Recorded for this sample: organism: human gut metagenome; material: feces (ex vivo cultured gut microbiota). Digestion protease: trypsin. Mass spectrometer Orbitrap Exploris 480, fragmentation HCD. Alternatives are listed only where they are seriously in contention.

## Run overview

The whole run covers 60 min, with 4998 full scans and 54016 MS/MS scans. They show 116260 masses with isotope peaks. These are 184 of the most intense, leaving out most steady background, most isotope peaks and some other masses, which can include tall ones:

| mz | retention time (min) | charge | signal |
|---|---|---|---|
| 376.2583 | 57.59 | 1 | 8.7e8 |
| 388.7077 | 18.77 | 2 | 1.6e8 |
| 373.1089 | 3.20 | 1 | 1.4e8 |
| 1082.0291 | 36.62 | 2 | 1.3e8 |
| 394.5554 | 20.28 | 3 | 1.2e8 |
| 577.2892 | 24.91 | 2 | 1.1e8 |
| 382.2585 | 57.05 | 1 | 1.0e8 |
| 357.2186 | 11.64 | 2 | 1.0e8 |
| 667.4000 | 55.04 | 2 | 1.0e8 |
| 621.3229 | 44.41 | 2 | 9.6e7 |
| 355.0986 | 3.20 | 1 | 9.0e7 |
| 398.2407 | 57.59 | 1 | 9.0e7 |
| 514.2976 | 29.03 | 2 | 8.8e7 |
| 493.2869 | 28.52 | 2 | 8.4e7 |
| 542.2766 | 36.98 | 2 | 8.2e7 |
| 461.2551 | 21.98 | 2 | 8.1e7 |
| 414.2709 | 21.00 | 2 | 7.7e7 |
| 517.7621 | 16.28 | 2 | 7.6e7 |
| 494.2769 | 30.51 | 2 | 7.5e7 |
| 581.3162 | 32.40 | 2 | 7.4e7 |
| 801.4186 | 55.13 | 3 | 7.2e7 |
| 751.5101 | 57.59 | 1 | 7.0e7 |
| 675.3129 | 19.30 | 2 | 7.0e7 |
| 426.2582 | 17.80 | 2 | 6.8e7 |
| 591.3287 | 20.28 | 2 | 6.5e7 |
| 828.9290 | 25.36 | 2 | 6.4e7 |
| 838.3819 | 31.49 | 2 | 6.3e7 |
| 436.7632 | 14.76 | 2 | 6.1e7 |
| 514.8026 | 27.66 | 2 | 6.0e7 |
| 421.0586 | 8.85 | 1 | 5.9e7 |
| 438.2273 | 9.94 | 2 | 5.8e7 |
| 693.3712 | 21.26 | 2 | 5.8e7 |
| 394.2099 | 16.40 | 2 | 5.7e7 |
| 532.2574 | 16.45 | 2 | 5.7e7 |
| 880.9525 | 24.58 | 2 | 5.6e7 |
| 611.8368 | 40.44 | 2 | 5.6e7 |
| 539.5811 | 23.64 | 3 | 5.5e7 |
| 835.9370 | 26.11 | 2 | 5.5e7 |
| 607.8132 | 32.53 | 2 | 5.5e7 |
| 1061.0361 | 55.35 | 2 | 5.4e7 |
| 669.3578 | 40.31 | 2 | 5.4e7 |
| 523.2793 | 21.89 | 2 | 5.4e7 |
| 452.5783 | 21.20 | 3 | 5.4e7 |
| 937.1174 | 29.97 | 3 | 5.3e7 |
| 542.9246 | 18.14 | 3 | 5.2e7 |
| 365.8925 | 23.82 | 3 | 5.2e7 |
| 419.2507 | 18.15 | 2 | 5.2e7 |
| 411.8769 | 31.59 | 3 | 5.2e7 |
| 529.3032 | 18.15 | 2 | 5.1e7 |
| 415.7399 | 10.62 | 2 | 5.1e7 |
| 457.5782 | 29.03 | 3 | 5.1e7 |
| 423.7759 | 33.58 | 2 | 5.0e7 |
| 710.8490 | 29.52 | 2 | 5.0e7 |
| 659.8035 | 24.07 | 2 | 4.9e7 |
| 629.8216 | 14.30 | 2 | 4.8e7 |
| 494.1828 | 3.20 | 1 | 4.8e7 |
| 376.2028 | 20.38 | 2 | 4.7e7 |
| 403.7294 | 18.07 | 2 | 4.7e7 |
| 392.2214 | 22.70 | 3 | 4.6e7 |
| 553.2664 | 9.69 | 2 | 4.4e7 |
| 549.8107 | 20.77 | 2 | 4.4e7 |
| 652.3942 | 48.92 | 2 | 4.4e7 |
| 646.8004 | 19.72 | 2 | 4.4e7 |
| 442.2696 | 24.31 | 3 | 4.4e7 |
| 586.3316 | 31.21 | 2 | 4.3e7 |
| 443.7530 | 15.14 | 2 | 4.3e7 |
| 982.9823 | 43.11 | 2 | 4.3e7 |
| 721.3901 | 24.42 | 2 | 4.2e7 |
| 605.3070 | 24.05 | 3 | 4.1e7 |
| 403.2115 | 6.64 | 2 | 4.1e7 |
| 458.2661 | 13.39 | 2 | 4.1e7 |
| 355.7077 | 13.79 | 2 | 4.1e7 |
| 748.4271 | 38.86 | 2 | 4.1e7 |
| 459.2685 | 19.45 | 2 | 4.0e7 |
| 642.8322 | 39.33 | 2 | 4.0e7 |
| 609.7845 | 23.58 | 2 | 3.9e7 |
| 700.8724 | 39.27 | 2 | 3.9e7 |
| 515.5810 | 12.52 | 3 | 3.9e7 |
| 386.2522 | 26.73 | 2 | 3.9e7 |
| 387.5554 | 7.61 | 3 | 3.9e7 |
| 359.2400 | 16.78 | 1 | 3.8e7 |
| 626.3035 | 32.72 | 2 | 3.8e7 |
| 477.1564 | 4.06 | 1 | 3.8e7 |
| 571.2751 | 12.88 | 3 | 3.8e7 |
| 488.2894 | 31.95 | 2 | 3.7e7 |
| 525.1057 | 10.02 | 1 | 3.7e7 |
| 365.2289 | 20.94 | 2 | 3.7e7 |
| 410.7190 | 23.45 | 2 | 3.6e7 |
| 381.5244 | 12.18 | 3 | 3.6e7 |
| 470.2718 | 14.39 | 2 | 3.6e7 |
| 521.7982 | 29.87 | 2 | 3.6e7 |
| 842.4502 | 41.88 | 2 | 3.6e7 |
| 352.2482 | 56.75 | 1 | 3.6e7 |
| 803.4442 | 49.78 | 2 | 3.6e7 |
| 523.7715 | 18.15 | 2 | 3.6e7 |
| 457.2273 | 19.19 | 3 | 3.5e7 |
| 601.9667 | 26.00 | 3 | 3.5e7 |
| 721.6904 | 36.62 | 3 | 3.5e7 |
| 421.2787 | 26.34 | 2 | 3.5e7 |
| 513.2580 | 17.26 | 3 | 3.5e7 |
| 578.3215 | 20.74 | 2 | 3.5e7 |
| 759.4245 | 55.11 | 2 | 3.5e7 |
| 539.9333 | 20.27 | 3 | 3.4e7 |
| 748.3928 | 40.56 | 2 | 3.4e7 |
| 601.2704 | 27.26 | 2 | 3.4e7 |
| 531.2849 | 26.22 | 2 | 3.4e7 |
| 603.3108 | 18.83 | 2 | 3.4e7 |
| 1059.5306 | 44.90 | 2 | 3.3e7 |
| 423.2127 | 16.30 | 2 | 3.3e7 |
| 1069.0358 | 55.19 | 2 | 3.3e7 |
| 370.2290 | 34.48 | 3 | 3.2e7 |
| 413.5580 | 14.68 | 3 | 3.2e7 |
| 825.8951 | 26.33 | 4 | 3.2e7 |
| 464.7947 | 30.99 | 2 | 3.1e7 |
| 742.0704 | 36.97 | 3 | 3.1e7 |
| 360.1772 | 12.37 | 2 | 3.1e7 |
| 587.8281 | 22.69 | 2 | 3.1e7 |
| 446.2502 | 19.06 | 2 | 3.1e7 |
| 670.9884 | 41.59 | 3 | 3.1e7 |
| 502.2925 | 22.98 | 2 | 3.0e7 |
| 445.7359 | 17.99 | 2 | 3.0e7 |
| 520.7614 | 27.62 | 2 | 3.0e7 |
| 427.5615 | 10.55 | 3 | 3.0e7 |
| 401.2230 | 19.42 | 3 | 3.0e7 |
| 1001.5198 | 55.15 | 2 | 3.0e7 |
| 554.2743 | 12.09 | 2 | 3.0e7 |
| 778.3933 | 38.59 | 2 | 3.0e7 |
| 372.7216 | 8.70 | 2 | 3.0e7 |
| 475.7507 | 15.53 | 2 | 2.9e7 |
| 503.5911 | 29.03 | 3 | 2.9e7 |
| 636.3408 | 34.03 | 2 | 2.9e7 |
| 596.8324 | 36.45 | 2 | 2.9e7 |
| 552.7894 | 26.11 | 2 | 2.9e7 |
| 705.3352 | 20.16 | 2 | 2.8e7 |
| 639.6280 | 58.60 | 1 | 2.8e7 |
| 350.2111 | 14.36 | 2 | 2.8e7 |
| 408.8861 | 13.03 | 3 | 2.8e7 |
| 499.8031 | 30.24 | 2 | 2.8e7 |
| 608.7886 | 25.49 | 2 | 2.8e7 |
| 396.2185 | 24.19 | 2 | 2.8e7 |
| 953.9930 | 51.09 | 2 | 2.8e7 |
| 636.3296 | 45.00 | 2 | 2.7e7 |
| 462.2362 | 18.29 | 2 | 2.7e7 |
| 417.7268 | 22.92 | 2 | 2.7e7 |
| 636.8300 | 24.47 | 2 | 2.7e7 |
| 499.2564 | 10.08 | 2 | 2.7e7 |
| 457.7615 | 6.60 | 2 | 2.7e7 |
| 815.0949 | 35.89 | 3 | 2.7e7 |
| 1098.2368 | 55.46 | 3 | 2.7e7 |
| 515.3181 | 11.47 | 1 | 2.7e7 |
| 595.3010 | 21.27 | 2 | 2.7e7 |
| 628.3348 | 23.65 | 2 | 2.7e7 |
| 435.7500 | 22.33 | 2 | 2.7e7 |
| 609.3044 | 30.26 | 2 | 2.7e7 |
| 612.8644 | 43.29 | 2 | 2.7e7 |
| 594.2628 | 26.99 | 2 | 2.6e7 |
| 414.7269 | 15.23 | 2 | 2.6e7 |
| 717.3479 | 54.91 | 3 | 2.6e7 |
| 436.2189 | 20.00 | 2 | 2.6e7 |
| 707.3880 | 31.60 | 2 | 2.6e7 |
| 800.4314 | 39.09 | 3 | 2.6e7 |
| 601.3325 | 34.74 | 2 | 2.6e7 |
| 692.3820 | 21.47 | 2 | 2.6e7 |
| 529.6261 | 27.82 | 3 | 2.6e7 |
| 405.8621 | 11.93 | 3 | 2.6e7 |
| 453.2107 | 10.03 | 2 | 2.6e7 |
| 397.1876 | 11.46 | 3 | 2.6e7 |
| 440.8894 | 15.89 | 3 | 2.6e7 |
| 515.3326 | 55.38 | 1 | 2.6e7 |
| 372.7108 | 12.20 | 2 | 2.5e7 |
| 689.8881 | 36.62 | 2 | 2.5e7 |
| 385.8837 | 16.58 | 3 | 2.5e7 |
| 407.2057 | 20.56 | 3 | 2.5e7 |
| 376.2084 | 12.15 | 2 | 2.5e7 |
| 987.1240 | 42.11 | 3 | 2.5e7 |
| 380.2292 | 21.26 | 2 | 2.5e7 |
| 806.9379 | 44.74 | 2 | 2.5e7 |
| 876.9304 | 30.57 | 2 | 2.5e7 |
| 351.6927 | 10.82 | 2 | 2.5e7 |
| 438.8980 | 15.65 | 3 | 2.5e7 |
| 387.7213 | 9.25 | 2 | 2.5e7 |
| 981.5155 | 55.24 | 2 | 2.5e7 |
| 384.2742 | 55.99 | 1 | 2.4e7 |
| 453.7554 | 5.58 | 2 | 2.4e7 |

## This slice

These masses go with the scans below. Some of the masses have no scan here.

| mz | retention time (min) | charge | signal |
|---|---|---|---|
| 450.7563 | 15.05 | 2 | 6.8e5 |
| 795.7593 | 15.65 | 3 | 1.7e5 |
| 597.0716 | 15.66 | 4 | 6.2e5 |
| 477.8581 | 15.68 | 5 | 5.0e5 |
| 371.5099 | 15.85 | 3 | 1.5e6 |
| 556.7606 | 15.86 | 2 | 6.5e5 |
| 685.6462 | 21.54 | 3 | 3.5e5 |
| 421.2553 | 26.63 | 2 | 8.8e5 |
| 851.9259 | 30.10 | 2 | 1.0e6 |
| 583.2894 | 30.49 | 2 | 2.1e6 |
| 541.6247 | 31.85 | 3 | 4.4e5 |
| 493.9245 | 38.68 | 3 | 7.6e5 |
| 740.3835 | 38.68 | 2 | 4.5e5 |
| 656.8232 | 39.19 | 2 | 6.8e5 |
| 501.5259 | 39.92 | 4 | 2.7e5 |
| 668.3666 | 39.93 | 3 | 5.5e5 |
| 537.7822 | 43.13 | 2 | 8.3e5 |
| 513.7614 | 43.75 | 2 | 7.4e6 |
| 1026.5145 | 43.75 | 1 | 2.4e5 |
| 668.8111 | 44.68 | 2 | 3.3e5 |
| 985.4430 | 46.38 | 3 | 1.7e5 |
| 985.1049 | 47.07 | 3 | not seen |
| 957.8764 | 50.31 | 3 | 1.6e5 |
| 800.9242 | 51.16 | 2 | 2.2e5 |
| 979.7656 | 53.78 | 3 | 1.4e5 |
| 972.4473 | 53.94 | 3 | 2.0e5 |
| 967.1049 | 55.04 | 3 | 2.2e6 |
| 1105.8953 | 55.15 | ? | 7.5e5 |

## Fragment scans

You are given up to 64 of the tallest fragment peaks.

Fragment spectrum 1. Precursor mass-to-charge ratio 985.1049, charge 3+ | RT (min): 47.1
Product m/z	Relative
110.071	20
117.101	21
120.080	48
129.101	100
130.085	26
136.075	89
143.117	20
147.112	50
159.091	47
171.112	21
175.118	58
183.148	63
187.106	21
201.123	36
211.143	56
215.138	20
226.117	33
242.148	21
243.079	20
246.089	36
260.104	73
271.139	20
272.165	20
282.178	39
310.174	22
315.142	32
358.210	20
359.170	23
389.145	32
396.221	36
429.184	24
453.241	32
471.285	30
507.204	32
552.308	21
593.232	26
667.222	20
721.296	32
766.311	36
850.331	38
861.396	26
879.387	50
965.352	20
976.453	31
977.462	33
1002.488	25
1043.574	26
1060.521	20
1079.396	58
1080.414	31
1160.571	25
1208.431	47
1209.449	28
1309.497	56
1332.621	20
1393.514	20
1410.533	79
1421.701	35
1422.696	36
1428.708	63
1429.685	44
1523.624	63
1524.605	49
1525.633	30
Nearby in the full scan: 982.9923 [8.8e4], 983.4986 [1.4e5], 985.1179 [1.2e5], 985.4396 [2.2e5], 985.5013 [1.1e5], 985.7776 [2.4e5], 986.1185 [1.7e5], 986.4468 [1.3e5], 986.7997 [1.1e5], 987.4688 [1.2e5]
ID: VC[Carbamidomethyl]LDYDIPIANGVLTTENDEQC[Carbamidomethyl]EER (90%)
Annotated peaks: Y immonium = 136.075, y11 = 1410.533, b2 = 260.104, y12 = 1523.624, y8 = 1079.396, y1 = 175.118, y10 = 1309.497, b7 = 879.387, y9 = 1208.431, internal PIA = 282.178, y6 = 850.331, internal PIAN = 396.221, b6 = 766.311, b8+i = 977.462, internal C[Carbamidomethyl]LD = 389.145, y5 = 721.296, internal PIANG = 453.241, internal LDYD = 507.204, b8 = 976.453, y4 = 593.232, b7-18 = 861.396, b10 = 1160.571, internal PIANGV = 552.308, y11-17 = 1393.514, y7 = 965.352, internal NGV = 271.139

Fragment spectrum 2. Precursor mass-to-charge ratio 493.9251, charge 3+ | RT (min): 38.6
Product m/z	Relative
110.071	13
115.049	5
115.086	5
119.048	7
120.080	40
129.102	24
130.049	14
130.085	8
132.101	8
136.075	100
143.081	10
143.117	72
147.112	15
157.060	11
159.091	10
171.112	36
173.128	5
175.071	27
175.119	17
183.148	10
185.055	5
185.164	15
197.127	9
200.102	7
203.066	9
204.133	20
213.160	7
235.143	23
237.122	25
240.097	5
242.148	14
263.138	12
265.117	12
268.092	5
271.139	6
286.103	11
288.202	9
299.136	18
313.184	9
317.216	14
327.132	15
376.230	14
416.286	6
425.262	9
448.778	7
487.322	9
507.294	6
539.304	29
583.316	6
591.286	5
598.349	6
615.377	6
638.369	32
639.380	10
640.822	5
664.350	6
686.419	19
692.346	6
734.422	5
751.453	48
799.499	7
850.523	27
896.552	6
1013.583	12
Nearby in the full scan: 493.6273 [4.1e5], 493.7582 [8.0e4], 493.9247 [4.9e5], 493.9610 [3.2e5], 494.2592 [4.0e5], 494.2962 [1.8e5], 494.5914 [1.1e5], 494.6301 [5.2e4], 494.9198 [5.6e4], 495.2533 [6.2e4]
ID: DSTYYVLVNHLR (99%)
Annotated peaks: Y immonium = 136.075, y6 = 751.453, y5 = 638.369, y4 = 539.304, a2 = 175.071, y7 = 850.523, y1 = 175.119, y6(2+) = 376.230, H immonium = 110.071, y8 = 1013.583, b3-18 = 286.103, b2 = 203.066, y2 = 288.202, y3 = 425.262, y8(2+) = 507.294, b2-18 = 185.055, y6-17 = 734.422

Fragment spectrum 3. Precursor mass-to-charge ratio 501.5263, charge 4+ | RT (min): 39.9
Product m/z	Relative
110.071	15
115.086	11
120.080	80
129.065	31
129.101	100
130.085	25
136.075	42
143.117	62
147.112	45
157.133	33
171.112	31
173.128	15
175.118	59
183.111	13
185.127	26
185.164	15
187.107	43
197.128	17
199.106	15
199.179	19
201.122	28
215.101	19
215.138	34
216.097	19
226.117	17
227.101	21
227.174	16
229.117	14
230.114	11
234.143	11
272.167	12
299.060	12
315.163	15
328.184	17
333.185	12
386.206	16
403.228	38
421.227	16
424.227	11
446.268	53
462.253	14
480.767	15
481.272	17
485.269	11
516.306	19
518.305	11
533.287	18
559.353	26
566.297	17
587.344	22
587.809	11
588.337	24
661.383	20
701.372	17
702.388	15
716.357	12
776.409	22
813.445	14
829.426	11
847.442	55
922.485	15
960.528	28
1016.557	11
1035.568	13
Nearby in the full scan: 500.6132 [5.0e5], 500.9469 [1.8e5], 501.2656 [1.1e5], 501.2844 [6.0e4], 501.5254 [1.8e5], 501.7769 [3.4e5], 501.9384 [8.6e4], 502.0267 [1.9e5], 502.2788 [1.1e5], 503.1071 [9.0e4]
ID: MNKTQLIDVIADKADLSK (99%)
Annotated peaks: y1-18 = 129.101, y8 = 847.442, y1 = 147.112, y9 = 960.528, y1-17 = 130.085, y7 = 776.409, y6 = 661.383, y5 = 533.287, y9(2+)+i = 481.272, y9(2+) = 480.767, y4 = 462.253, y11(2+) = 587.809, y8(2+) = 424.227, y2 = 234.143
Probable second peptide in the scan: AVTNVAELNALVER, 3+, precursor 500.28. Ions: b2 = 171.112, y1 = 175.118, y3 = 403.228, b5 = 485.269, y4 = 516.306, y5 = 587.344

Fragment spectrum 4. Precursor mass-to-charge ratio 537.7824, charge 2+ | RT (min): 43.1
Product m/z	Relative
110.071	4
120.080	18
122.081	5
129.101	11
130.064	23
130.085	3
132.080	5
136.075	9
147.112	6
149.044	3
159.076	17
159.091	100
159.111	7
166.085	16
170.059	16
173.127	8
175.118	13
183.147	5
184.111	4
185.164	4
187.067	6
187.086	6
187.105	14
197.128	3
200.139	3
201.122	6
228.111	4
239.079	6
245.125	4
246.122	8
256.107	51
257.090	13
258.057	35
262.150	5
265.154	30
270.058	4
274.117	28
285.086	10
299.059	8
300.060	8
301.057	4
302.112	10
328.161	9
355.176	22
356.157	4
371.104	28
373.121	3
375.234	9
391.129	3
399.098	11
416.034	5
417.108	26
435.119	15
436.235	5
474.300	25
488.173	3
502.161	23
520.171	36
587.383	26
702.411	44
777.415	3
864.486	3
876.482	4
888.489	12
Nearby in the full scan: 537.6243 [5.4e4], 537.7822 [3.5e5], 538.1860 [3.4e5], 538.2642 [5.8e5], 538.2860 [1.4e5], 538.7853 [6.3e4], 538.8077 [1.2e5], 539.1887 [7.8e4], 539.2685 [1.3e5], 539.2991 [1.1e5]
ID: DAWDIVLSR (99%)
Annotated peaks: W immonium = 159.091, y6 = 702.411, y5 = 587.383, y4 = 474.300, a2 = 159.076, y1 = 175.118, y7 = 888.489, y3 = 375.234, b2 = 187.067, y2 = 262.150, y7-17(2+) = 436.235, y2-17 = 245.125, b4 = 488.173

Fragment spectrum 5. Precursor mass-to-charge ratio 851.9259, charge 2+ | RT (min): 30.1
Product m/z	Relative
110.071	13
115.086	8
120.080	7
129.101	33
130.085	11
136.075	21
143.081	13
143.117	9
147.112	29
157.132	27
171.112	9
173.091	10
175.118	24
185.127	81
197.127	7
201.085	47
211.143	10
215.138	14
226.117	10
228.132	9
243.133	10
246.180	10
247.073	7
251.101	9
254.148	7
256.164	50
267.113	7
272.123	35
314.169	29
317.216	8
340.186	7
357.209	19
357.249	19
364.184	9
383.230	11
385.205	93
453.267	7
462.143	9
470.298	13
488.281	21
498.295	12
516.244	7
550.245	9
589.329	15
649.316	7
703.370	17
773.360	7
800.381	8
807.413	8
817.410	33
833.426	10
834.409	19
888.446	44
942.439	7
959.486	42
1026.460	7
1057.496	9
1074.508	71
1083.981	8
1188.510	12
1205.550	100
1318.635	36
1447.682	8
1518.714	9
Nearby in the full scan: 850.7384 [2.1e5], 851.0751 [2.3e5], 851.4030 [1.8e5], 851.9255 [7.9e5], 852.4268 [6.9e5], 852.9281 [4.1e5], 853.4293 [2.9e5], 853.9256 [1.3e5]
ID: LAAEIMDAANNTGNAVK (99%)
Annotated peaks: y12 = 1205.550, b4 = 385.205, b2 = 185.127, y11 = 1074.508, b3 = 256.164, internal AE = 201.085, y9 = 888.446, y10 = 959.486, y13 = 1318.635, internal AAE = 272.123, y8 = 817.410, y1-18 = 129.101, internal AEI = 314.169, y1 = 147.112, a2 = 157.132, y5 = 488.281, a4 = 357.209, y7 = 703.370, y6 = 589.329, internal EI-28 = 215.138, a5 = 470.298, internal AA = 143.081, b5 = 498.295, y1-17 = 130.085, y2 = 246.180, internal EI = 243.133, internal AE-28 = 173.091, y15 = 1518.714, internal AV = 171.112, internal AV-28 = 143.117, y8-17 = 800.381, y14 = 1447.682, y3 = 317.216, internal AA-28 = 115.086, internal MD = 247.073

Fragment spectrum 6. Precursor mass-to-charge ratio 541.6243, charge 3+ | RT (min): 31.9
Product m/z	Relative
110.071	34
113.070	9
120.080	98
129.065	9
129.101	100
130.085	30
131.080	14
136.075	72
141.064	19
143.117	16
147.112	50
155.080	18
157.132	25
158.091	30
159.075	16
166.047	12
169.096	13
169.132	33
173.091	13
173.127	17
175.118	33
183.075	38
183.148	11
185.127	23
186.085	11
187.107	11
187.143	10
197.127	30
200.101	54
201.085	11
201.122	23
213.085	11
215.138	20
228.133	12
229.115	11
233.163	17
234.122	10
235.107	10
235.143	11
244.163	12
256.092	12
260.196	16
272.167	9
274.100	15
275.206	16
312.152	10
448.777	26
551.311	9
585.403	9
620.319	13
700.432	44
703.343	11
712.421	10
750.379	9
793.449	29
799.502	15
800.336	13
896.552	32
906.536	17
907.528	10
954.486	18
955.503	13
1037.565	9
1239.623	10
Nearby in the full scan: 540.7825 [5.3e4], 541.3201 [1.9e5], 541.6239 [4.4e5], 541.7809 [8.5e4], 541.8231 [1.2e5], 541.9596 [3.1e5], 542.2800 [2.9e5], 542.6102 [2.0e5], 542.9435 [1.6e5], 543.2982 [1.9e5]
ID: AQLASDMLNYQIKK (99%)
Annotated peaks: y1-18 = 129.101, Y immonium = 136.075, b2 = 200.101, y1 = 147.112, b2-17 = 183.075, y1-17 = 130.085, y6 = 793.449, y7 = 906.536, y2 = 275.206, internal ASD = 274.100, y10(2+) = 620.319, internal ASD-18 = 256.092, y10 = 1239.623, y8 = 1037.565

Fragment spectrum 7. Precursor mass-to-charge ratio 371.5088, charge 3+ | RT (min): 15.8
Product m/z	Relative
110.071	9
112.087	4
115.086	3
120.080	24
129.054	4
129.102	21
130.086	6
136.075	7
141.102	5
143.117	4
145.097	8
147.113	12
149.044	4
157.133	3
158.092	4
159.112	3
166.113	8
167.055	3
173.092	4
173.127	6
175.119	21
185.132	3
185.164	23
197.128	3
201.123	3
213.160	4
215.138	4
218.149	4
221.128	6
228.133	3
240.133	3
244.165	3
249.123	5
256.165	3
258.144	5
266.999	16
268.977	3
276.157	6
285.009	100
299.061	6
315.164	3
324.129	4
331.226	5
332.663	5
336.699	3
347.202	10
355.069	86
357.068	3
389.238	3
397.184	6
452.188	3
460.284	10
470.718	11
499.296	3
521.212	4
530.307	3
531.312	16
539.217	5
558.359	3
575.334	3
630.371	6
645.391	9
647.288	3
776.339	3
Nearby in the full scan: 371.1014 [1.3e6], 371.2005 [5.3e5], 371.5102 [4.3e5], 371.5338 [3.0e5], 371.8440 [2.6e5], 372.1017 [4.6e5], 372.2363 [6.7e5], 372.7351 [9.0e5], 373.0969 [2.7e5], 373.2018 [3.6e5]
ID: ATFESMDRR (99%)
Annotated peaks: F immonium = 120.080, y1 = 175.119, y7(2+) = 470.718, y2(2+) = 166.113, a2 = 145.097, y6(2+) = 397.184, y5(2+) = 332.663, b2 = 173.092, R-17 immonium = 112.087, y1-17 = 158.092, y5-17 = 647.288, y6-17 = 776.339

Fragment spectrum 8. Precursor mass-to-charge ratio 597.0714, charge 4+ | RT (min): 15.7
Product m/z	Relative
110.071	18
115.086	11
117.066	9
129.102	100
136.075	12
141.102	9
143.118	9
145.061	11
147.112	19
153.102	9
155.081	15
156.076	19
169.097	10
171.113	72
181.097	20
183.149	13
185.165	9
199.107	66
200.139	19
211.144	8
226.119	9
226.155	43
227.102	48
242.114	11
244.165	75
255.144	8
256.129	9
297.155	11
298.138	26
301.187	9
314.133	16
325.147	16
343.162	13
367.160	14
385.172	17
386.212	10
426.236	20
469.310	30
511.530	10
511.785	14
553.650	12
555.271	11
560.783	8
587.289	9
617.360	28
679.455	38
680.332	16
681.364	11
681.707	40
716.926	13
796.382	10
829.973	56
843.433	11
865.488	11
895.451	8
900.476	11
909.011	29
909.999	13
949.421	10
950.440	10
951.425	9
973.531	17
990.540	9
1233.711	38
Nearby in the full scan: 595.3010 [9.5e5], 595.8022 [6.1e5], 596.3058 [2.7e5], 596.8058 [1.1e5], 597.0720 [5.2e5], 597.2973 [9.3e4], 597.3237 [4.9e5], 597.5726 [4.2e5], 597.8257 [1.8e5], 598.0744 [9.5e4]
ID: SGPTPESAPEAKPEAEKPLPKPK (99%)
Annotated peaks: y1-18 = 129.102, y2 = 244.165, y15(2+) = 829.973, y2-18 = 226.155, y19(3+) = 681.707, y11 = 1233.711, y6 = 679.455, y4 = 469.310, y17(2+) = 909.011, y11(2+) = 617.360, internal APE = 298.138, internal PEAK = 426.236, y1 = 147.112, y18(2+) = 973.531, internal PESA = 385.172, b4-18 = 325.147, internal PES = 314.133, b4 = 343.162, y13(2+) = 716.926, y15(3+) = 553.650, y16(2+) = 865.488, b3 = 242.114, b2 = 145.061, a2 = 117.066, internal GPT = 256.129

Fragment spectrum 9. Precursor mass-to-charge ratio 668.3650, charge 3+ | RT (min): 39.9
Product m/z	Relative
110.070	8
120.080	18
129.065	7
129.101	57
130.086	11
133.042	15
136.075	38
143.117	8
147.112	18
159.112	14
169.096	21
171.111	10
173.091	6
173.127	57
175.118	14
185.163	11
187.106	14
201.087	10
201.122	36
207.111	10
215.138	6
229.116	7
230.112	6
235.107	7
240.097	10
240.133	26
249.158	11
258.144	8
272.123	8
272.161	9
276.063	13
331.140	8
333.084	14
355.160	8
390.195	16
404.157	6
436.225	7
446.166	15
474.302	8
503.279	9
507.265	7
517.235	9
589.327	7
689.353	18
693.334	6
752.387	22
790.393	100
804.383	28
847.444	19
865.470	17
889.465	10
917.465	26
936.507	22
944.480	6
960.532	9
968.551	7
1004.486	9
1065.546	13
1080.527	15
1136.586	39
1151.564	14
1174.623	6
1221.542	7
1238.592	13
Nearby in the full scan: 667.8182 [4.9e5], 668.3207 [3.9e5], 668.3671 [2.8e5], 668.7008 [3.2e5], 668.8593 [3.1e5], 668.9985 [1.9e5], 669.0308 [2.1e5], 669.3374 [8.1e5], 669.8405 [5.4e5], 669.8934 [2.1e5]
The same neutral mass as scan 3, at another charge and at about the same time. Recurring here: that scan's y1, y8 and y9.
ID: MNKTQLIDVIADKADLSK (90%)
Annotated peaks: y1-18 = 129.101, y8 = 847.444, y1 = 147.112, y1-17 = 130.086, y9 = 960.532, y5-18(2+) = 258.144, b4-18(2+) = 229.116, b8 = 944.480, y11 = 1174.623
Probable second peptide in the scan: LGC[Carbamidomethyl]DVPWAFNR, 2+, precursor 667.82. Ions: b2 = 171.111, y1 = 175.118, b3 = 331.140, y3 = 436.225, b4 = 446.166, y4 = 507.265, y6 = 790.393, y7 = 889.465, y8 = 1004.486, y10 = 1221.542

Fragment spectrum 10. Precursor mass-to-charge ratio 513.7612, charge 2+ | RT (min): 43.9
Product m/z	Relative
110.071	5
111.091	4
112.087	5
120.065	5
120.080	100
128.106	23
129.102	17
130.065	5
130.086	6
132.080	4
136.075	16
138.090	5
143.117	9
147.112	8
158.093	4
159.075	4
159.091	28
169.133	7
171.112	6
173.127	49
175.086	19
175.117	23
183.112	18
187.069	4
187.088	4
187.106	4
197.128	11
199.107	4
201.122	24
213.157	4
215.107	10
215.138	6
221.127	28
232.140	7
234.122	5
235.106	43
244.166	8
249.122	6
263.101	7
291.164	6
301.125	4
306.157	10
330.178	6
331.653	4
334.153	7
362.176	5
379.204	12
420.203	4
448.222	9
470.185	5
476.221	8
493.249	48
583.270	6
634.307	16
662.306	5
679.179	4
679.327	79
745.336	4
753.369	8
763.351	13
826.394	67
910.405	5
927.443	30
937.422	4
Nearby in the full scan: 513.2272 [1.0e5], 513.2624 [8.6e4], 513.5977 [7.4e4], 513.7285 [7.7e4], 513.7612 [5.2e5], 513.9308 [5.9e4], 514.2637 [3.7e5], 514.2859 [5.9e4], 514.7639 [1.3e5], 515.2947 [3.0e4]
ID: VTFWNFGR (99%)
Annotated peaks: F immonium = 120.080, y5 = 679.327, y6 = 826.394, a2 = 173.127, y4 = 493.249, y7 = 927.443, internal TF-28 = 221.127, W immonium = 159.091, b2 = 201.122, y1 = 175.117, b2-18 = 183.112, y3 = 379.204, internal FW-28 = 306.157, y4-17 = 476.221, internal FW = 334.153, y2 = 232.140, internal TF = 249.122, b3-18 = 330.178, y5-17 = 662.306, R-17 immonium = 112.087, y3-17 = 362.176, internal WN = 301.125, y5-17(2+) = 331.653, y1-17 = 158.093

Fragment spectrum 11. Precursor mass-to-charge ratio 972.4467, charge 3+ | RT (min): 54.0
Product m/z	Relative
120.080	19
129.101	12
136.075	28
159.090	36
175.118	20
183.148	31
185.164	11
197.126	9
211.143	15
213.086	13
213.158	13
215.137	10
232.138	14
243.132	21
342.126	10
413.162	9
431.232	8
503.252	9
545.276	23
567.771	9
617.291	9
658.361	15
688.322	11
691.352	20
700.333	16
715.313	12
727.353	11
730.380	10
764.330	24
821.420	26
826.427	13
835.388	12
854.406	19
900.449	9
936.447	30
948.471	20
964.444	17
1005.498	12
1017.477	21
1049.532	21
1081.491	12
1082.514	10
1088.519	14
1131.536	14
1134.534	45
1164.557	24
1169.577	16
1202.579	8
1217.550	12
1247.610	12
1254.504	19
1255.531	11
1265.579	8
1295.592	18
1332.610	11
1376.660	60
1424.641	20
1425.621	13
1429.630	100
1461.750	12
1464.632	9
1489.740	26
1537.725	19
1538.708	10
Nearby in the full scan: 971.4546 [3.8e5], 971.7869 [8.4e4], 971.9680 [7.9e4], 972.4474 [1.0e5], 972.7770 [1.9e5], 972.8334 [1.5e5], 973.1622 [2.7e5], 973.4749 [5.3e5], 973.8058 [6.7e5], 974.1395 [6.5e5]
ID: TPEYDELFSGDPIWATESIGGM[Oxidation]GVDGR (90%)
Annotated peaks: W immonium = 159.090, Y immonium = 136.075, y8 = 764.330, y1 = 175.118, b11 = 1254.504, F immonium = 120.080, y10 = 964.444, y8-64 = 700.333, y2 = 232.138, y10-64 = 900.449, y5 = 503.252, b13 = 1464.632, y13 = 1265.579

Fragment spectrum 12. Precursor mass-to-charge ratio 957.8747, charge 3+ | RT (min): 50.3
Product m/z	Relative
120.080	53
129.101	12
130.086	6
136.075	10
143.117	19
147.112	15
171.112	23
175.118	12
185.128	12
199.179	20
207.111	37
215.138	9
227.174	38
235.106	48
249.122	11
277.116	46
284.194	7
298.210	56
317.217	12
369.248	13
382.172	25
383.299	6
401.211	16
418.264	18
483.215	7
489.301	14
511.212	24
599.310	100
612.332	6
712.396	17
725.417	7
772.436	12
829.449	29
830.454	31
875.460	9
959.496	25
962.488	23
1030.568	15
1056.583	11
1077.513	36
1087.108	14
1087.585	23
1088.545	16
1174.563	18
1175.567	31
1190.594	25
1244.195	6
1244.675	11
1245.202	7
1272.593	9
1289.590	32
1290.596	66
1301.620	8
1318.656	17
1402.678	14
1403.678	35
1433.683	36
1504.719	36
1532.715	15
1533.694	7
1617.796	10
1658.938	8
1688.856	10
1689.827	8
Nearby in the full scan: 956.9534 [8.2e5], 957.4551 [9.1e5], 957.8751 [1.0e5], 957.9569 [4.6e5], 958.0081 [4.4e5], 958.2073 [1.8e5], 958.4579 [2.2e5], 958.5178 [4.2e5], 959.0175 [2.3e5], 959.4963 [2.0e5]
ID: AVLTGGTVISTNVGLTLDKATLEQLGTAK (85%)
Annotated peaks: b2 = 171.112, a2 = 143.117, y20(2+) = 1030.568, y1 = 147.112, y5 = 489.301, y21(2+) = 1087.108, y1-18 = 129.101, y16 = 1658.938, b3 = 284.194, y25(2+) = 1244.195, y1-17 = 130.086

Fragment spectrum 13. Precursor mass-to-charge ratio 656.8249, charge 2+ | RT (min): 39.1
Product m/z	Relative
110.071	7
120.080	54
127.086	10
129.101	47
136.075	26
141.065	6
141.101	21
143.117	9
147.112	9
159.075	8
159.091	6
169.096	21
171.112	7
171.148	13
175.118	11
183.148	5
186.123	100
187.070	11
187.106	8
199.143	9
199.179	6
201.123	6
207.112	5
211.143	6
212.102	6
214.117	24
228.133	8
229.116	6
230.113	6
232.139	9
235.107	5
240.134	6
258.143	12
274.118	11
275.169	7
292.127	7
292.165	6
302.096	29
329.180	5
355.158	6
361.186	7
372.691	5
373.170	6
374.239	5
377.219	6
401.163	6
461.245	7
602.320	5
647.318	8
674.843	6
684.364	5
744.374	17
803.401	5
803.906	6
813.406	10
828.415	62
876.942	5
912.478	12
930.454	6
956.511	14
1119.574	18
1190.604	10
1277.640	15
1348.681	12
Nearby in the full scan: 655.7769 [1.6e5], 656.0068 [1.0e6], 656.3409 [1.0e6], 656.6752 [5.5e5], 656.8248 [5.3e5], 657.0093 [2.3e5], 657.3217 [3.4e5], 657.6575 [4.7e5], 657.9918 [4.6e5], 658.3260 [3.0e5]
ID: ADDVVEYFVQK (99%)
Annotated peaks: F immonium = 120.080, y1-18 = 129.101, b3 = 302.096, Y immonium = 136.075, y2-17 = 258.143, y7 = 912.478, b2 = 187.070, y6 = 813.406, y1 = 147.112, a2 = 159.075, y2 = 275.169, a4 = 373.170, b4 = 401.163, y3 = 374.239, y5 = 684.364

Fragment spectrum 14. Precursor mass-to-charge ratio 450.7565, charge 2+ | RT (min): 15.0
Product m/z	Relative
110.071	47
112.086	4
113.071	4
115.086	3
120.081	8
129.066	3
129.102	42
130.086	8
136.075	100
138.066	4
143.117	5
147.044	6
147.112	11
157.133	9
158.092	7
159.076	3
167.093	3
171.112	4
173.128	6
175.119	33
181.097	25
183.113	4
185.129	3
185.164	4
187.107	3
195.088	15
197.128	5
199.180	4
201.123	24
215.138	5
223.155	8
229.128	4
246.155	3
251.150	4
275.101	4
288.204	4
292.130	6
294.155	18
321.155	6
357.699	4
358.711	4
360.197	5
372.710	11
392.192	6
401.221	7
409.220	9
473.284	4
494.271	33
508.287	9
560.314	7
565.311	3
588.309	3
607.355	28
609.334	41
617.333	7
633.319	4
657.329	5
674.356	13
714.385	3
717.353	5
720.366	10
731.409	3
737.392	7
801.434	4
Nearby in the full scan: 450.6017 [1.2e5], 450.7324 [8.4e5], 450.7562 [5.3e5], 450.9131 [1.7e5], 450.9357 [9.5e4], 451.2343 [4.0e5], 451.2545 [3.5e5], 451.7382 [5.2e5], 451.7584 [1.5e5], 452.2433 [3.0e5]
ID: VGHIGVYR (99%)
Annotated peaks: Y immonium = 136.075, H immonium = 110.071, a2 = 129.102, y4 = 494.271, y1 = 175.119, y5 = 607.355, b3 = 294.155, internal GH = 195.088, y6(2+) = 372.710, internal HI-28 = 223.155, y1-17 = 158.092, y7(2+) = 401.221, y2-17 = 321.155, internal IG-28 = 143.117, y7 = 801.434, internal IG = 171.112, R-17 immonium = 112.086, internal HI = 251.150, internal GH-28 = 167.093

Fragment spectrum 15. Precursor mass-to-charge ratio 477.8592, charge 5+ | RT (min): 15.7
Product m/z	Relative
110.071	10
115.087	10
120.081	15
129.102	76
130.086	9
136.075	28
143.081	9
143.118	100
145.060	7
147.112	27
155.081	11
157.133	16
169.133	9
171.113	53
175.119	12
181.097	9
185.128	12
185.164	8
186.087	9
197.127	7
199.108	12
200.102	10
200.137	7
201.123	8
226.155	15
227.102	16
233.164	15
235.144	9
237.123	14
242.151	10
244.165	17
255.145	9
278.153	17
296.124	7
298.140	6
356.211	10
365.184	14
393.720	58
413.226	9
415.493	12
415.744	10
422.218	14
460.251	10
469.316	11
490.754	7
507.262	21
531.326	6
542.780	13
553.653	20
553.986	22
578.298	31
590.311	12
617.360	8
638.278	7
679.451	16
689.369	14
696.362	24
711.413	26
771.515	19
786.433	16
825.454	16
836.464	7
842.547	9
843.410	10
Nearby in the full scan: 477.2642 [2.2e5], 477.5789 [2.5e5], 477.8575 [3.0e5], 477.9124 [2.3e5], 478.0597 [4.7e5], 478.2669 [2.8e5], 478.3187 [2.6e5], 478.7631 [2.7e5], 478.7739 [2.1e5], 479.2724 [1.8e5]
The same neutral mass as scan 8, in a different charge state and at about the same time. Recurring here: that scan's b2, y1, y2, y4, y6, y11(2+) and y15(3+).
ID: SGPTPESAPEAKPEAEKPLPKPK (90%)
Annotated peaks: y1-18 = 129.102, y1 = 147.112, y15(3+)+i = 553.986, y15(3+) = 553.653, y2 = 244.165, y6 = 679.451, y2-18 = 226.155, y4 = 469.316, y1-17 = 130.086, y11(2+) = 617.360, b2 = 145.060, b7-18 = 638.278

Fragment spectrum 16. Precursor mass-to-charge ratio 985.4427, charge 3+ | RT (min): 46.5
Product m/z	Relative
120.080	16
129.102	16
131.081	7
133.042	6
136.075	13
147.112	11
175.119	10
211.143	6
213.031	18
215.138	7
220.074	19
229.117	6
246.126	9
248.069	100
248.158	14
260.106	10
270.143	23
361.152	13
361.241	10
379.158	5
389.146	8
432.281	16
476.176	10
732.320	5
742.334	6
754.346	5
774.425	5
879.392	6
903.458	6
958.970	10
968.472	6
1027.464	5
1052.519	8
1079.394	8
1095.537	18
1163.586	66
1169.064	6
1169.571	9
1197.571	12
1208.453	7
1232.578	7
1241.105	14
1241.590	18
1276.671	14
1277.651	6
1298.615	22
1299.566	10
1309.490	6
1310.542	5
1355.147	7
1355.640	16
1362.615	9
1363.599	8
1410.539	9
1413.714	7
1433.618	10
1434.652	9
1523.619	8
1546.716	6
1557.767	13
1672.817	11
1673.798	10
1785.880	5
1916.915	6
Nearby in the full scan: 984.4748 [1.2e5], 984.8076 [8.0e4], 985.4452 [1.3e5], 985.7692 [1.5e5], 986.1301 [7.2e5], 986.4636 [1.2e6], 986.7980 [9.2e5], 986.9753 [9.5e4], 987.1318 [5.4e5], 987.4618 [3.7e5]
Against scan 1, the neutral mass is about 1.01 Da heavier. The peaks in common include that scan's b2, b7, y1, y8, y9, y10, y11 and y12.
ID: VC[Carbamidomethyl]LDYDIPIAN[Deamidated]GVLTTENDEQC[Carbamidomethyl]EER (60%); alternatively VC[Carbamidomethyl]LDYDIPIANGVLTTENDEQC[Carbamidomethyl]EER selected as M+1 (30%)
Deamidation and a 13C precursor both add about 1 Da.
Annotated peaks, taking the likeliest candidate: Y immonium = 136.075, y5(2+) = 361.152, b2 = 260.106, y1 = 175.119, y11 = 1410.539, y8 = 1079.394, y12 = 1523.619, y9 = 1208.453, C(cam) immonium = 133.042, b7 = 879.392, y10 = 1309.490

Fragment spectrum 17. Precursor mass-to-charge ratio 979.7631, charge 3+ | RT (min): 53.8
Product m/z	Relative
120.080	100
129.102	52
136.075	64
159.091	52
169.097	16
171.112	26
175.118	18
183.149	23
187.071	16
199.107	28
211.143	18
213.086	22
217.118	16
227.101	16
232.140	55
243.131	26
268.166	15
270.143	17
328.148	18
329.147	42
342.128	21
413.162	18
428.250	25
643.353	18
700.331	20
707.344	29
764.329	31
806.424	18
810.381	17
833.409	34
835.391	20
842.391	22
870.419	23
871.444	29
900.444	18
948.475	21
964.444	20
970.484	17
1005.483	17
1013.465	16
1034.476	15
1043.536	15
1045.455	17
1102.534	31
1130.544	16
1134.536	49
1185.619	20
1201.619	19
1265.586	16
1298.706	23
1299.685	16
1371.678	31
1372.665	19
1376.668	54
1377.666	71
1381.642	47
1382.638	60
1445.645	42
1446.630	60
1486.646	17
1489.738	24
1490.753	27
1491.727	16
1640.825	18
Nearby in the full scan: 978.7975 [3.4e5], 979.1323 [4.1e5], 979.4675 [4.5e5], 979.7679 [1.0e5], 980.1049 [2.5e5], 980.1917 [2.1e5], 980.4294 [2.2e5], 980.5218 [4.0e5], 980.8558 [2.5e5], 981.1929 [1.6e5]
ID: TPEYDELFSGDPIWATESIGGM[Oxidation]GVDGR, carrying a sodium ion in place of a proton (+21.982 Da) at an undetermined site (40%)
Annotated peaks: F immonium = 120.080, Y immonium = 136.075, y2 = 232.140, W immonium = 159.091, y8 = 764.329, b2 = 199.107, a2 = 171.112, y10 = 964.444, y8-64 = 700.331, y10-64 = 900.444, y1 = 175.118, b3 = 328.148, y20(2+) = 1045.455, b13 = 1486.646, y13 = 1265.586, y12-64 = 1130.544, y20-64(2+) = 1013.465

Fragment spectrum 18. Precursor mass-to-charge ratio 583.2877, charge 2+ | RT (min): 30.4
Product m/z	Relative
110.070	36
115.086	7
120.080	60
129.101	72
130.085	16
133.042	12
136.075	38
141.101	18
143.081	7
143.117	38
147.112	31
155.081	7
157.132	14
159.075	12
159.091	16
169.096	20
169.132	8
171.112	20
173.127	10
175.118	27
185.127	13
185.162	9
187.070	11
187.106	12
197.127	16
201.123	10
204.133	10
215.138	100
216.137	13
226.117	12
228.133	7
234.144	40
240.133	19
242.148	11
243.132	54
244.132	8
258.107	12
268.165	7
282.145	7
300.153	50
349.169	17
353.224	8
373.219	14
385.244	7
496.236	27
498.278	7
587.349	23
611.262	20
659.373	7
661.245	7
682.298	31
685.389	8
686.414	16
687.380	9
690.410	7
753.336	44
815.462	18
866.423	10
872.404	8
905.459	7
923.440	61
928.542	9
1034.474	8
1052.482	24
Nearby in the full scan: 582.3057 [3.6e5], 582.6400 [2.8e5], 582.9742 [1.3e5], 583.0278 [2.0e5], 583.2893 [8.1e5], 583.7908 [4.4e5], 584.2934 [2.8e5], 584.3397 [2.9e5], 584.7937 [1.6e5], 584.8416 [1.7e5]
ID: IEGLAADFDSK (99%)
Annotated peaks: a2 = 215.138, y1-18 = 129.101, y9 = 923.440, F immonium = 120.080, b2 = 243.132, b3 = 300.153, y7 = 753.336, y2 = 234.144, internal GL-28 = 143.117, y6 = 682.298, y1 = 147.112, y4 = 496.236, y10 = 1052.482, internal GL = 171.112, y5 = 611.262, y3 = 349.169, y1-17 = 130.085, internal LA-28 = 157.132, internal LA = 185.127, internal AAD = 258.107, internal EG-28 = 159.075, internal GLA = 242.148, internal EG = 187.070, y8 = 866.423, y10-18 = 1034.474, internal AA-28 = 115.086, internal AA = 143.081, b3-18 = 282.145

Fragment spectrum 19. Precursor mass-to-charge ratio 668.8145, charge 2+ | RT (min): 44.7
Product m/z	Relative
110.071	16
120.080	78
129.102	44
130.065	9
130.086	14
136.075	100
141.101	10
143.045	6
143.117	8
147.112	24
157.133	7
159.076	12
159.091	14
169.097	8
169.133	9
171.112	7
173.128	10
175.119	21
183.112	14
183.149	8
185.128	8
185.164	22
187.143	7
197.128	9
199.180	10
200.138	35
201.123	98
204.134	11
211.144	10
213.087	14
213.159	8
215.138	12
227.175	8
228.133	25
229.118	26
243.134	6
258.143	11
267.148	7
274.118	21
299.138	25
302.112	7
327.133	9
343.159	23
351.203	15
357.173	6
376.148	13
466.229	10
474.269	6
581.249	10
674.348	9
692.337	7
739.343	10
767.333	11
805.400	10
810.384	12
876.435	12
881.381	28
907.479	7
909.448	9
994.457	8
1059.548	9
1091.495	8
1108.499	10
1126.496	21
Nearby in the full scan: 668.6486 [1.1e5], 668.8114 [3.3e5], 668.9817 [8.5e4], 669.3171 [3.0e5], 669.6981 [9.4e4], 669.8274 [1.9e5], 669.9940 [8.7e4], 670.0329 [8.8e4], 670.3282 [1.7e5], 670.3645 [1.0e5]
ID: DININWDDFGK (99%)
Annotated peaks: a2 = 201.123, F immonium = 120.080, y1-18 = 129.102, y7 = 881.381, b2 = 229.118, y1 = 147.112, b3 = 343.159, y3 = 351.203, y1-17 = 130.086, W immonium = 159.091, y6 = 767.333, y2 = 204.134, b6-17 = 739.343, y5 = 581.249, y9 = 1108.499, y4 = 466.229, y8 = 994.457

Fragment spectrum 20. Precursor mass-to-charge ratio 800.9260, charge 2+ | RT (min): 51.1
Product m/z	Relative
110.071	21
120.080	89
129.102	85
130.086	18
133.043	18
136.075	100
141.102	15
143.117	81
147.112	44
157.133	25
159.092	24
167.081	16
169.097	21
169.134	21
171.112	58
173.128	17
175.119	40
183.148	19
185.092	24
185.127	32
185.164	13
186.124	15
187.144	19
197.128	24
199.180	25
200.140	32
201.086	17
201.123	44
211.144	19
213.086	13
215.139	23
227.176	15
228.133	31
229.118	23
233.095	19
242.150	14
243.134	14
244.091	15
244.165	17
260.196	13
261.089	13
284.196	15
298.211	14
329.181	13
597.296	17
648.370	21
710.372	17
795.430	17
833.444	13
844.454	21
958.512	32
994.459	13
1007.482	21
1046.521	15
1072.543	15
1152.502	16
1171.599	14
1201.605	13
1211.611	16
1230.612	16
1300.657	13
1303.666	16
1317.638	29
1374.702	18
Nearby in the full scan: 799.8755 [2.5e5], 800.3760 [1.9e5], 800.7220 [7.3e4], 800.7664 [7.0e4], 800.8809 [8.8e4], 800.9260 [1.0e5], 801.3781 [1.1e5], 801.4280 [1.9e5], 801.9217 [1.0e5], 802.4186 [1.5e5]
ID: GILSSANYFGTMLVK (98%)
Annotated peaks: Y immonium = 136.075, F immonium = 120.080, y1-18 = 129.102, a2 = 143.117, b2 = 171.112, y1 = 147.112, y8 = 958.512, y12 = 1317.638, y6 = 648.370, y1-17 = 130.086, y7 = 795.430, y11 = 1230.612, b3 = 284.196, y9 = 1072.543

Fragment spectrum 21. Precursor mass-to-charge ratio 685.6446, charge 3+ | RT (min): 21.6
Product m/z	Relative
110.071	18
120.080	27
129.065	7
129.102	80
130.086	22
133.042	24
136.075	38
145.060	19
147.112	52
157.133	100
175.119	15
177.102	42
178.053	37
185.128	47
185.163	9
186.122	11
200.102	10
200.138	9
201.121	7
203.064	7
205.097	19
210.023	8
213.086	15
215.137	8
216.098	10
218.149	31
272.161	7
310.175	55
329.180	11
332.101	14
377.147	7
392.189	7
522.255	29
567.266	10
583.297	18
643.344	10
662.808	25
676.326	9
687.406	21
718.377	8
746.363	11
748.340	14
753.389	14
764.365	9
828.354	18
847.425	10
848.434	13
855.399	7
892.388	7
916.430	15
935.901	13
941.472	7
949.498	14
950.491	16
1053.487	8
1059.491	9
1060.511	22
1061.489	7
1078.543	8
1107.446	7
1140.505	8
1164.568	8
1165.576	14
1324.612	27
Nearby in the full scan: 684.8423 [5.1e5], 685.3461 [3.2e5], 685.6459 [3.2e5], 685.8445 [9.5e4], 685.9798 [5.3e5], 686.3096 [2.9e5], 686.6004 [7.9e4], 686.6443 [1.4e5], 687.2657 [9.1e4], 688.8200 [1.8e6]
ID: ALSGAC[Carbamidomethyl]GNPSSHYSVGYEAK (99%)
Annotated peaks: a2 = 157.133, y1-18 = 129.102, y1 = 147.112, b2 = 185.128, Y immonium = 136.075, y2 = 218.149, y12 = 1324.612, y12(2+) = 662.808, C(cam) immonium = 133.042, y1-17 = 130.086, internal SG = 145.060, H immonium = 110.071, y8 = 916.430, y14(2+) = 748.340, internal C[Carbamidomethyl]GN = 332.101, y18(2+) = 935.901, b4 = 329.180, internal SGA = 216.098, y2-18 = 200.138, y9 = 1053.487, y17(2+) = 892.388, b3 = 272.161, internal GA = 129.065, y2-17 = 201.121

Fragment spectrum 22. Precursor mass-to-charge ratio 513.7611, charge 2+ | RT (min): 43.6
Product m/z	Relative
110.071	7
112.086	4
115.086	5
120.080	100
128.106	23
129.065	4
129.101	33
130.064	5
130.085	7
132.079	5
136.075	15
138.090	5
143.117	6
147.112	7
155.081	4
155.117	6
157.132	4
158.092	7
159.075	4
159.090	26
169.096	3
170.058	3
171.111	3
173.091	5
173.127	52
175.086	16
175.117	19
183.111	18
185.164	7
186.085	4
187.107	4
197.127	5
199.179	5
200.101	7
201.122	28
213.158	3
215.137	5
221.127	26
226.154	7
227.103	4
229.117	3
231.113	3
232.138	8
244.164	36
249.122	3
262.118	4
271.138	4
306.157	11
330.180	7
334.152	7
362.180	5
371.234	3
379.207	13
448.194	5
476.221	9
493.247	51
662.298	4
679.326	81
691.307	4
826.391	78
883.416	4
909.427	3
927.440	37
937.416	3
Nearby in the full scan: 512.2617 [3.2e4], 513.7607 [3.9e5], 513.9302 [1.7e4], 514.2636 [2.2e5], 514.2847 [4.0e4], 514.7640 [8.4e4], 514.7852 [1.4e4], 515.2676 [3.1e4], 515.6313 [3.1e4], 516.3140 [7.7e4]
The same precursor as scan 10 and at about the same time. The peaks in common include scan 10's b2, y1, y2, y3, y4, y5, y6 and y7.
ID: VTFWNFGR (99%)
Annotated peaks: F immonium = 120.080, y5 = 679.326, y6 = 826.391, a2 = 173.127, y4 = 493.247, y7 = 927.440, b2 = 201.122, W immonium = 159.090, internal TF-28 = 221.127, y1 = 175.117, b2-18 = 183.111, y3 = 379.207, internal FW-28 = 306.157, y4-17 = 476.221, y2 = 232.138, internal FW = 334.152, b3-18 = 330.180, y1-17 = 158.092, internal FWN = 448.194, y3-17 = 362.180, R-17 immonium = 112.086, y5-17 = 662.298, internal NF = 262.118, y7-18 = 909.427, internal TF = 249.122, internal TF-18 = 231.113

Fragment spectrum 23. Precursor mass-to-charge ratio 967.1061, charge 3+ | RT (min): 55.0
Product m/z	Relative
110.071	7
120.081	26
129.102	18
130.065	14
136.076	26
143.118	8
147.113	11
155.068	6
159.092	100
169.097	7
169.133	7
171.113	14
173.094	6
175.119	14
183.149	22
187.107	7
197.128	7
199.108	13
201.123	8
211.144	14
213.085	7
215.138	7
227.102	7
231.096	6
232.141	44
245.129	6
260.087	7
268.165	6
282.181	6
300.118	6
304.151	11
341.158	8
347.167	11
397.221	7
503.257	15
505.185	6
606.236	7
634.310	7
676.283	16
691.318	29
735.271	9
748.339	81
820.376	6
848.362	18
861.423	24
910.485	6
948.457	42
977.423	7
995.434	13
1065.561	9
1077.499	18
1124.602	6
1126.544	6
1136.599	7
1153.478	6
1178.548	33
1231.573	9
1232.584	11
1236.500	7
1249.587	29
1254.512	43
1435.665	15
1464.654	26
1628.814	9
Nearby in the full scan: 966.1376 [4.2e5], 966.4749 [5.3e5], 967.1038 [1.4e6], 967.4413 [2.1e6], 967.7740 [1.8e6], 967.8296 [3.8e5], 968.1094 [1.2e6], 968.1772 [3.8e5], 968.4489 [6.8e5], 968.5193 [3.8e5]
Relative to scan 11, this peptide measures about 16.02 Da lighter. The peaks in common include that scan's b11, b13, y1, y2 and y5.
ID: TPEYDELFSGDPIWATESIGGMGVDGR (99%)
Annotated peaks: W immonium = 159.092, y8 = 748.339, y2 = 232.141, b11 = 1254.512, y10 = 948.457, y12 = 1178.548, y7 = 691.318, y13 = 1249.587, b13 = 1464.654, Y immonium = 136.076, F immonium = 120.081, y9 = 861.423, internal PI-28 = 183.149, b7 = 848.362, y11 = 1077.499, y14 = 1435.665, y5 = 503.257, y1 = 175.119, internal PI = 211.144, a2 = 171.113, b8 = 995.434, b2 = 199.108, y13-18+i = 1232.584, y3 = 347.167, y13-18 = 1231.573, internal SI = 201.123, internal SGD = 260.087, b11-18 = 1236.500, internal PIW = 397.221, b8-18 = 977.423, internal PE = 227.102, b5 = 606.236, internal DP = 213.085, internal TE = 231.096, a7 = 820.376, internal AT = 173.094

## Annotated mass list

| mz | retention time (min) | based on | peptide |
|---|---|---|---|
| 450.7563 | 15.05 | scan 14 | VGHIGVYR |
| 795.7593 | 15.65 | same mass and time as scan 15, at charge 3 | SGPTPESAPEAKPEAEKPLPKPK |
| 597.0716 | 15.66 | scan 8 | SGPTPESAPEAKPEAEKPLPKPK |
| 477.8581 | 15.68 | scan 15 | SGPTPESAPEAKPEAEKPLPKPK |
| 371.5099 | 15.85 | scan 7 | ATFESMDRR |
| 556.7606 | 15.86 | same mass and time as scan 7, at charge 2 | ATFESMDRR |
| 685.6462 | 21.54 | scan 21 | ALSGAC[Carbamidomethyl]GNPSSHYSVGYEAK |
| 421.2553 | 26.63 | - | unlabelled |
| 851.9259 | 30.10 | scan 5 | LAAEIMDAANNTGNAVK |
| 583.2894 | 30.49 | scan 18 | IEGLAADFDSK |
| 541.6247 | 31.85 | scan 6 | AQLASDMLNYQIKK |
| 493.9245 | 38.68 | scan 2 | DSTYYVLVNHLR |
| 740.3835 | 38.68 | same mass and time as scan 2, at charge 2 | DSTYYVLVNHLR |
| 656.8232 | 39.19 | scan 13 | ADDVVEYFVQK |
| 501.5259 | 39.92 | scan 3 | MNKTQLIDVIADKADLSK |
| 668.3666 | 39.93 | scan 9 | MNKTQLIDVIADKADLSK |
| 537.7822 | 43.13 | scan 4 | DAWDIVLSR |
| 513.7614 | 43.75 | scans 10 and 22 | VTFWNFGR |
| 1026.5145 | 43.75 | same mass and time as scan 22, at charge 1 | VTFWNFGR |
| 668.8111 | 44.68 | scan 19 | DININWDDFGK |
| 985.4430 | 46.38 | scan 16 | VC[Carbamidomethyl]LDYDIPIAN[Deamidated]GVLTTENDEQC[Carbamidomethyl]EER (uncertain) |
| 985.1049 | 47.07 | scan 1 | VC[Carbamidomethyl]LDYDIPIANGVLTTENDEQC[Carbamidomethyl]EER |
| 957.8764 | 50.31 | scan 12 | AVLTGGTVISTNVGLTLDKATLEQLGTAK |
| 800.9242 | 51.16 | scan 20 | GILSSANYFGTMLVK |
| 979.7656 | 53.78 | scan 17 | TPEYDELFSGDPIWATESIGGM[Oxidation]GVDGR with a sodium ion in place of a proton (+21.982 Da) (unlocalised) (only a guess) |
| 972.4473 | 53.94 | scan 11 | TPEYDELFSGDPIWATESIGGM[Oxidation]GVDGR |
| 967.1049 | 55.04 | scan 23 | TPEYDELFSGDPIWATESIGGMGVDGR |
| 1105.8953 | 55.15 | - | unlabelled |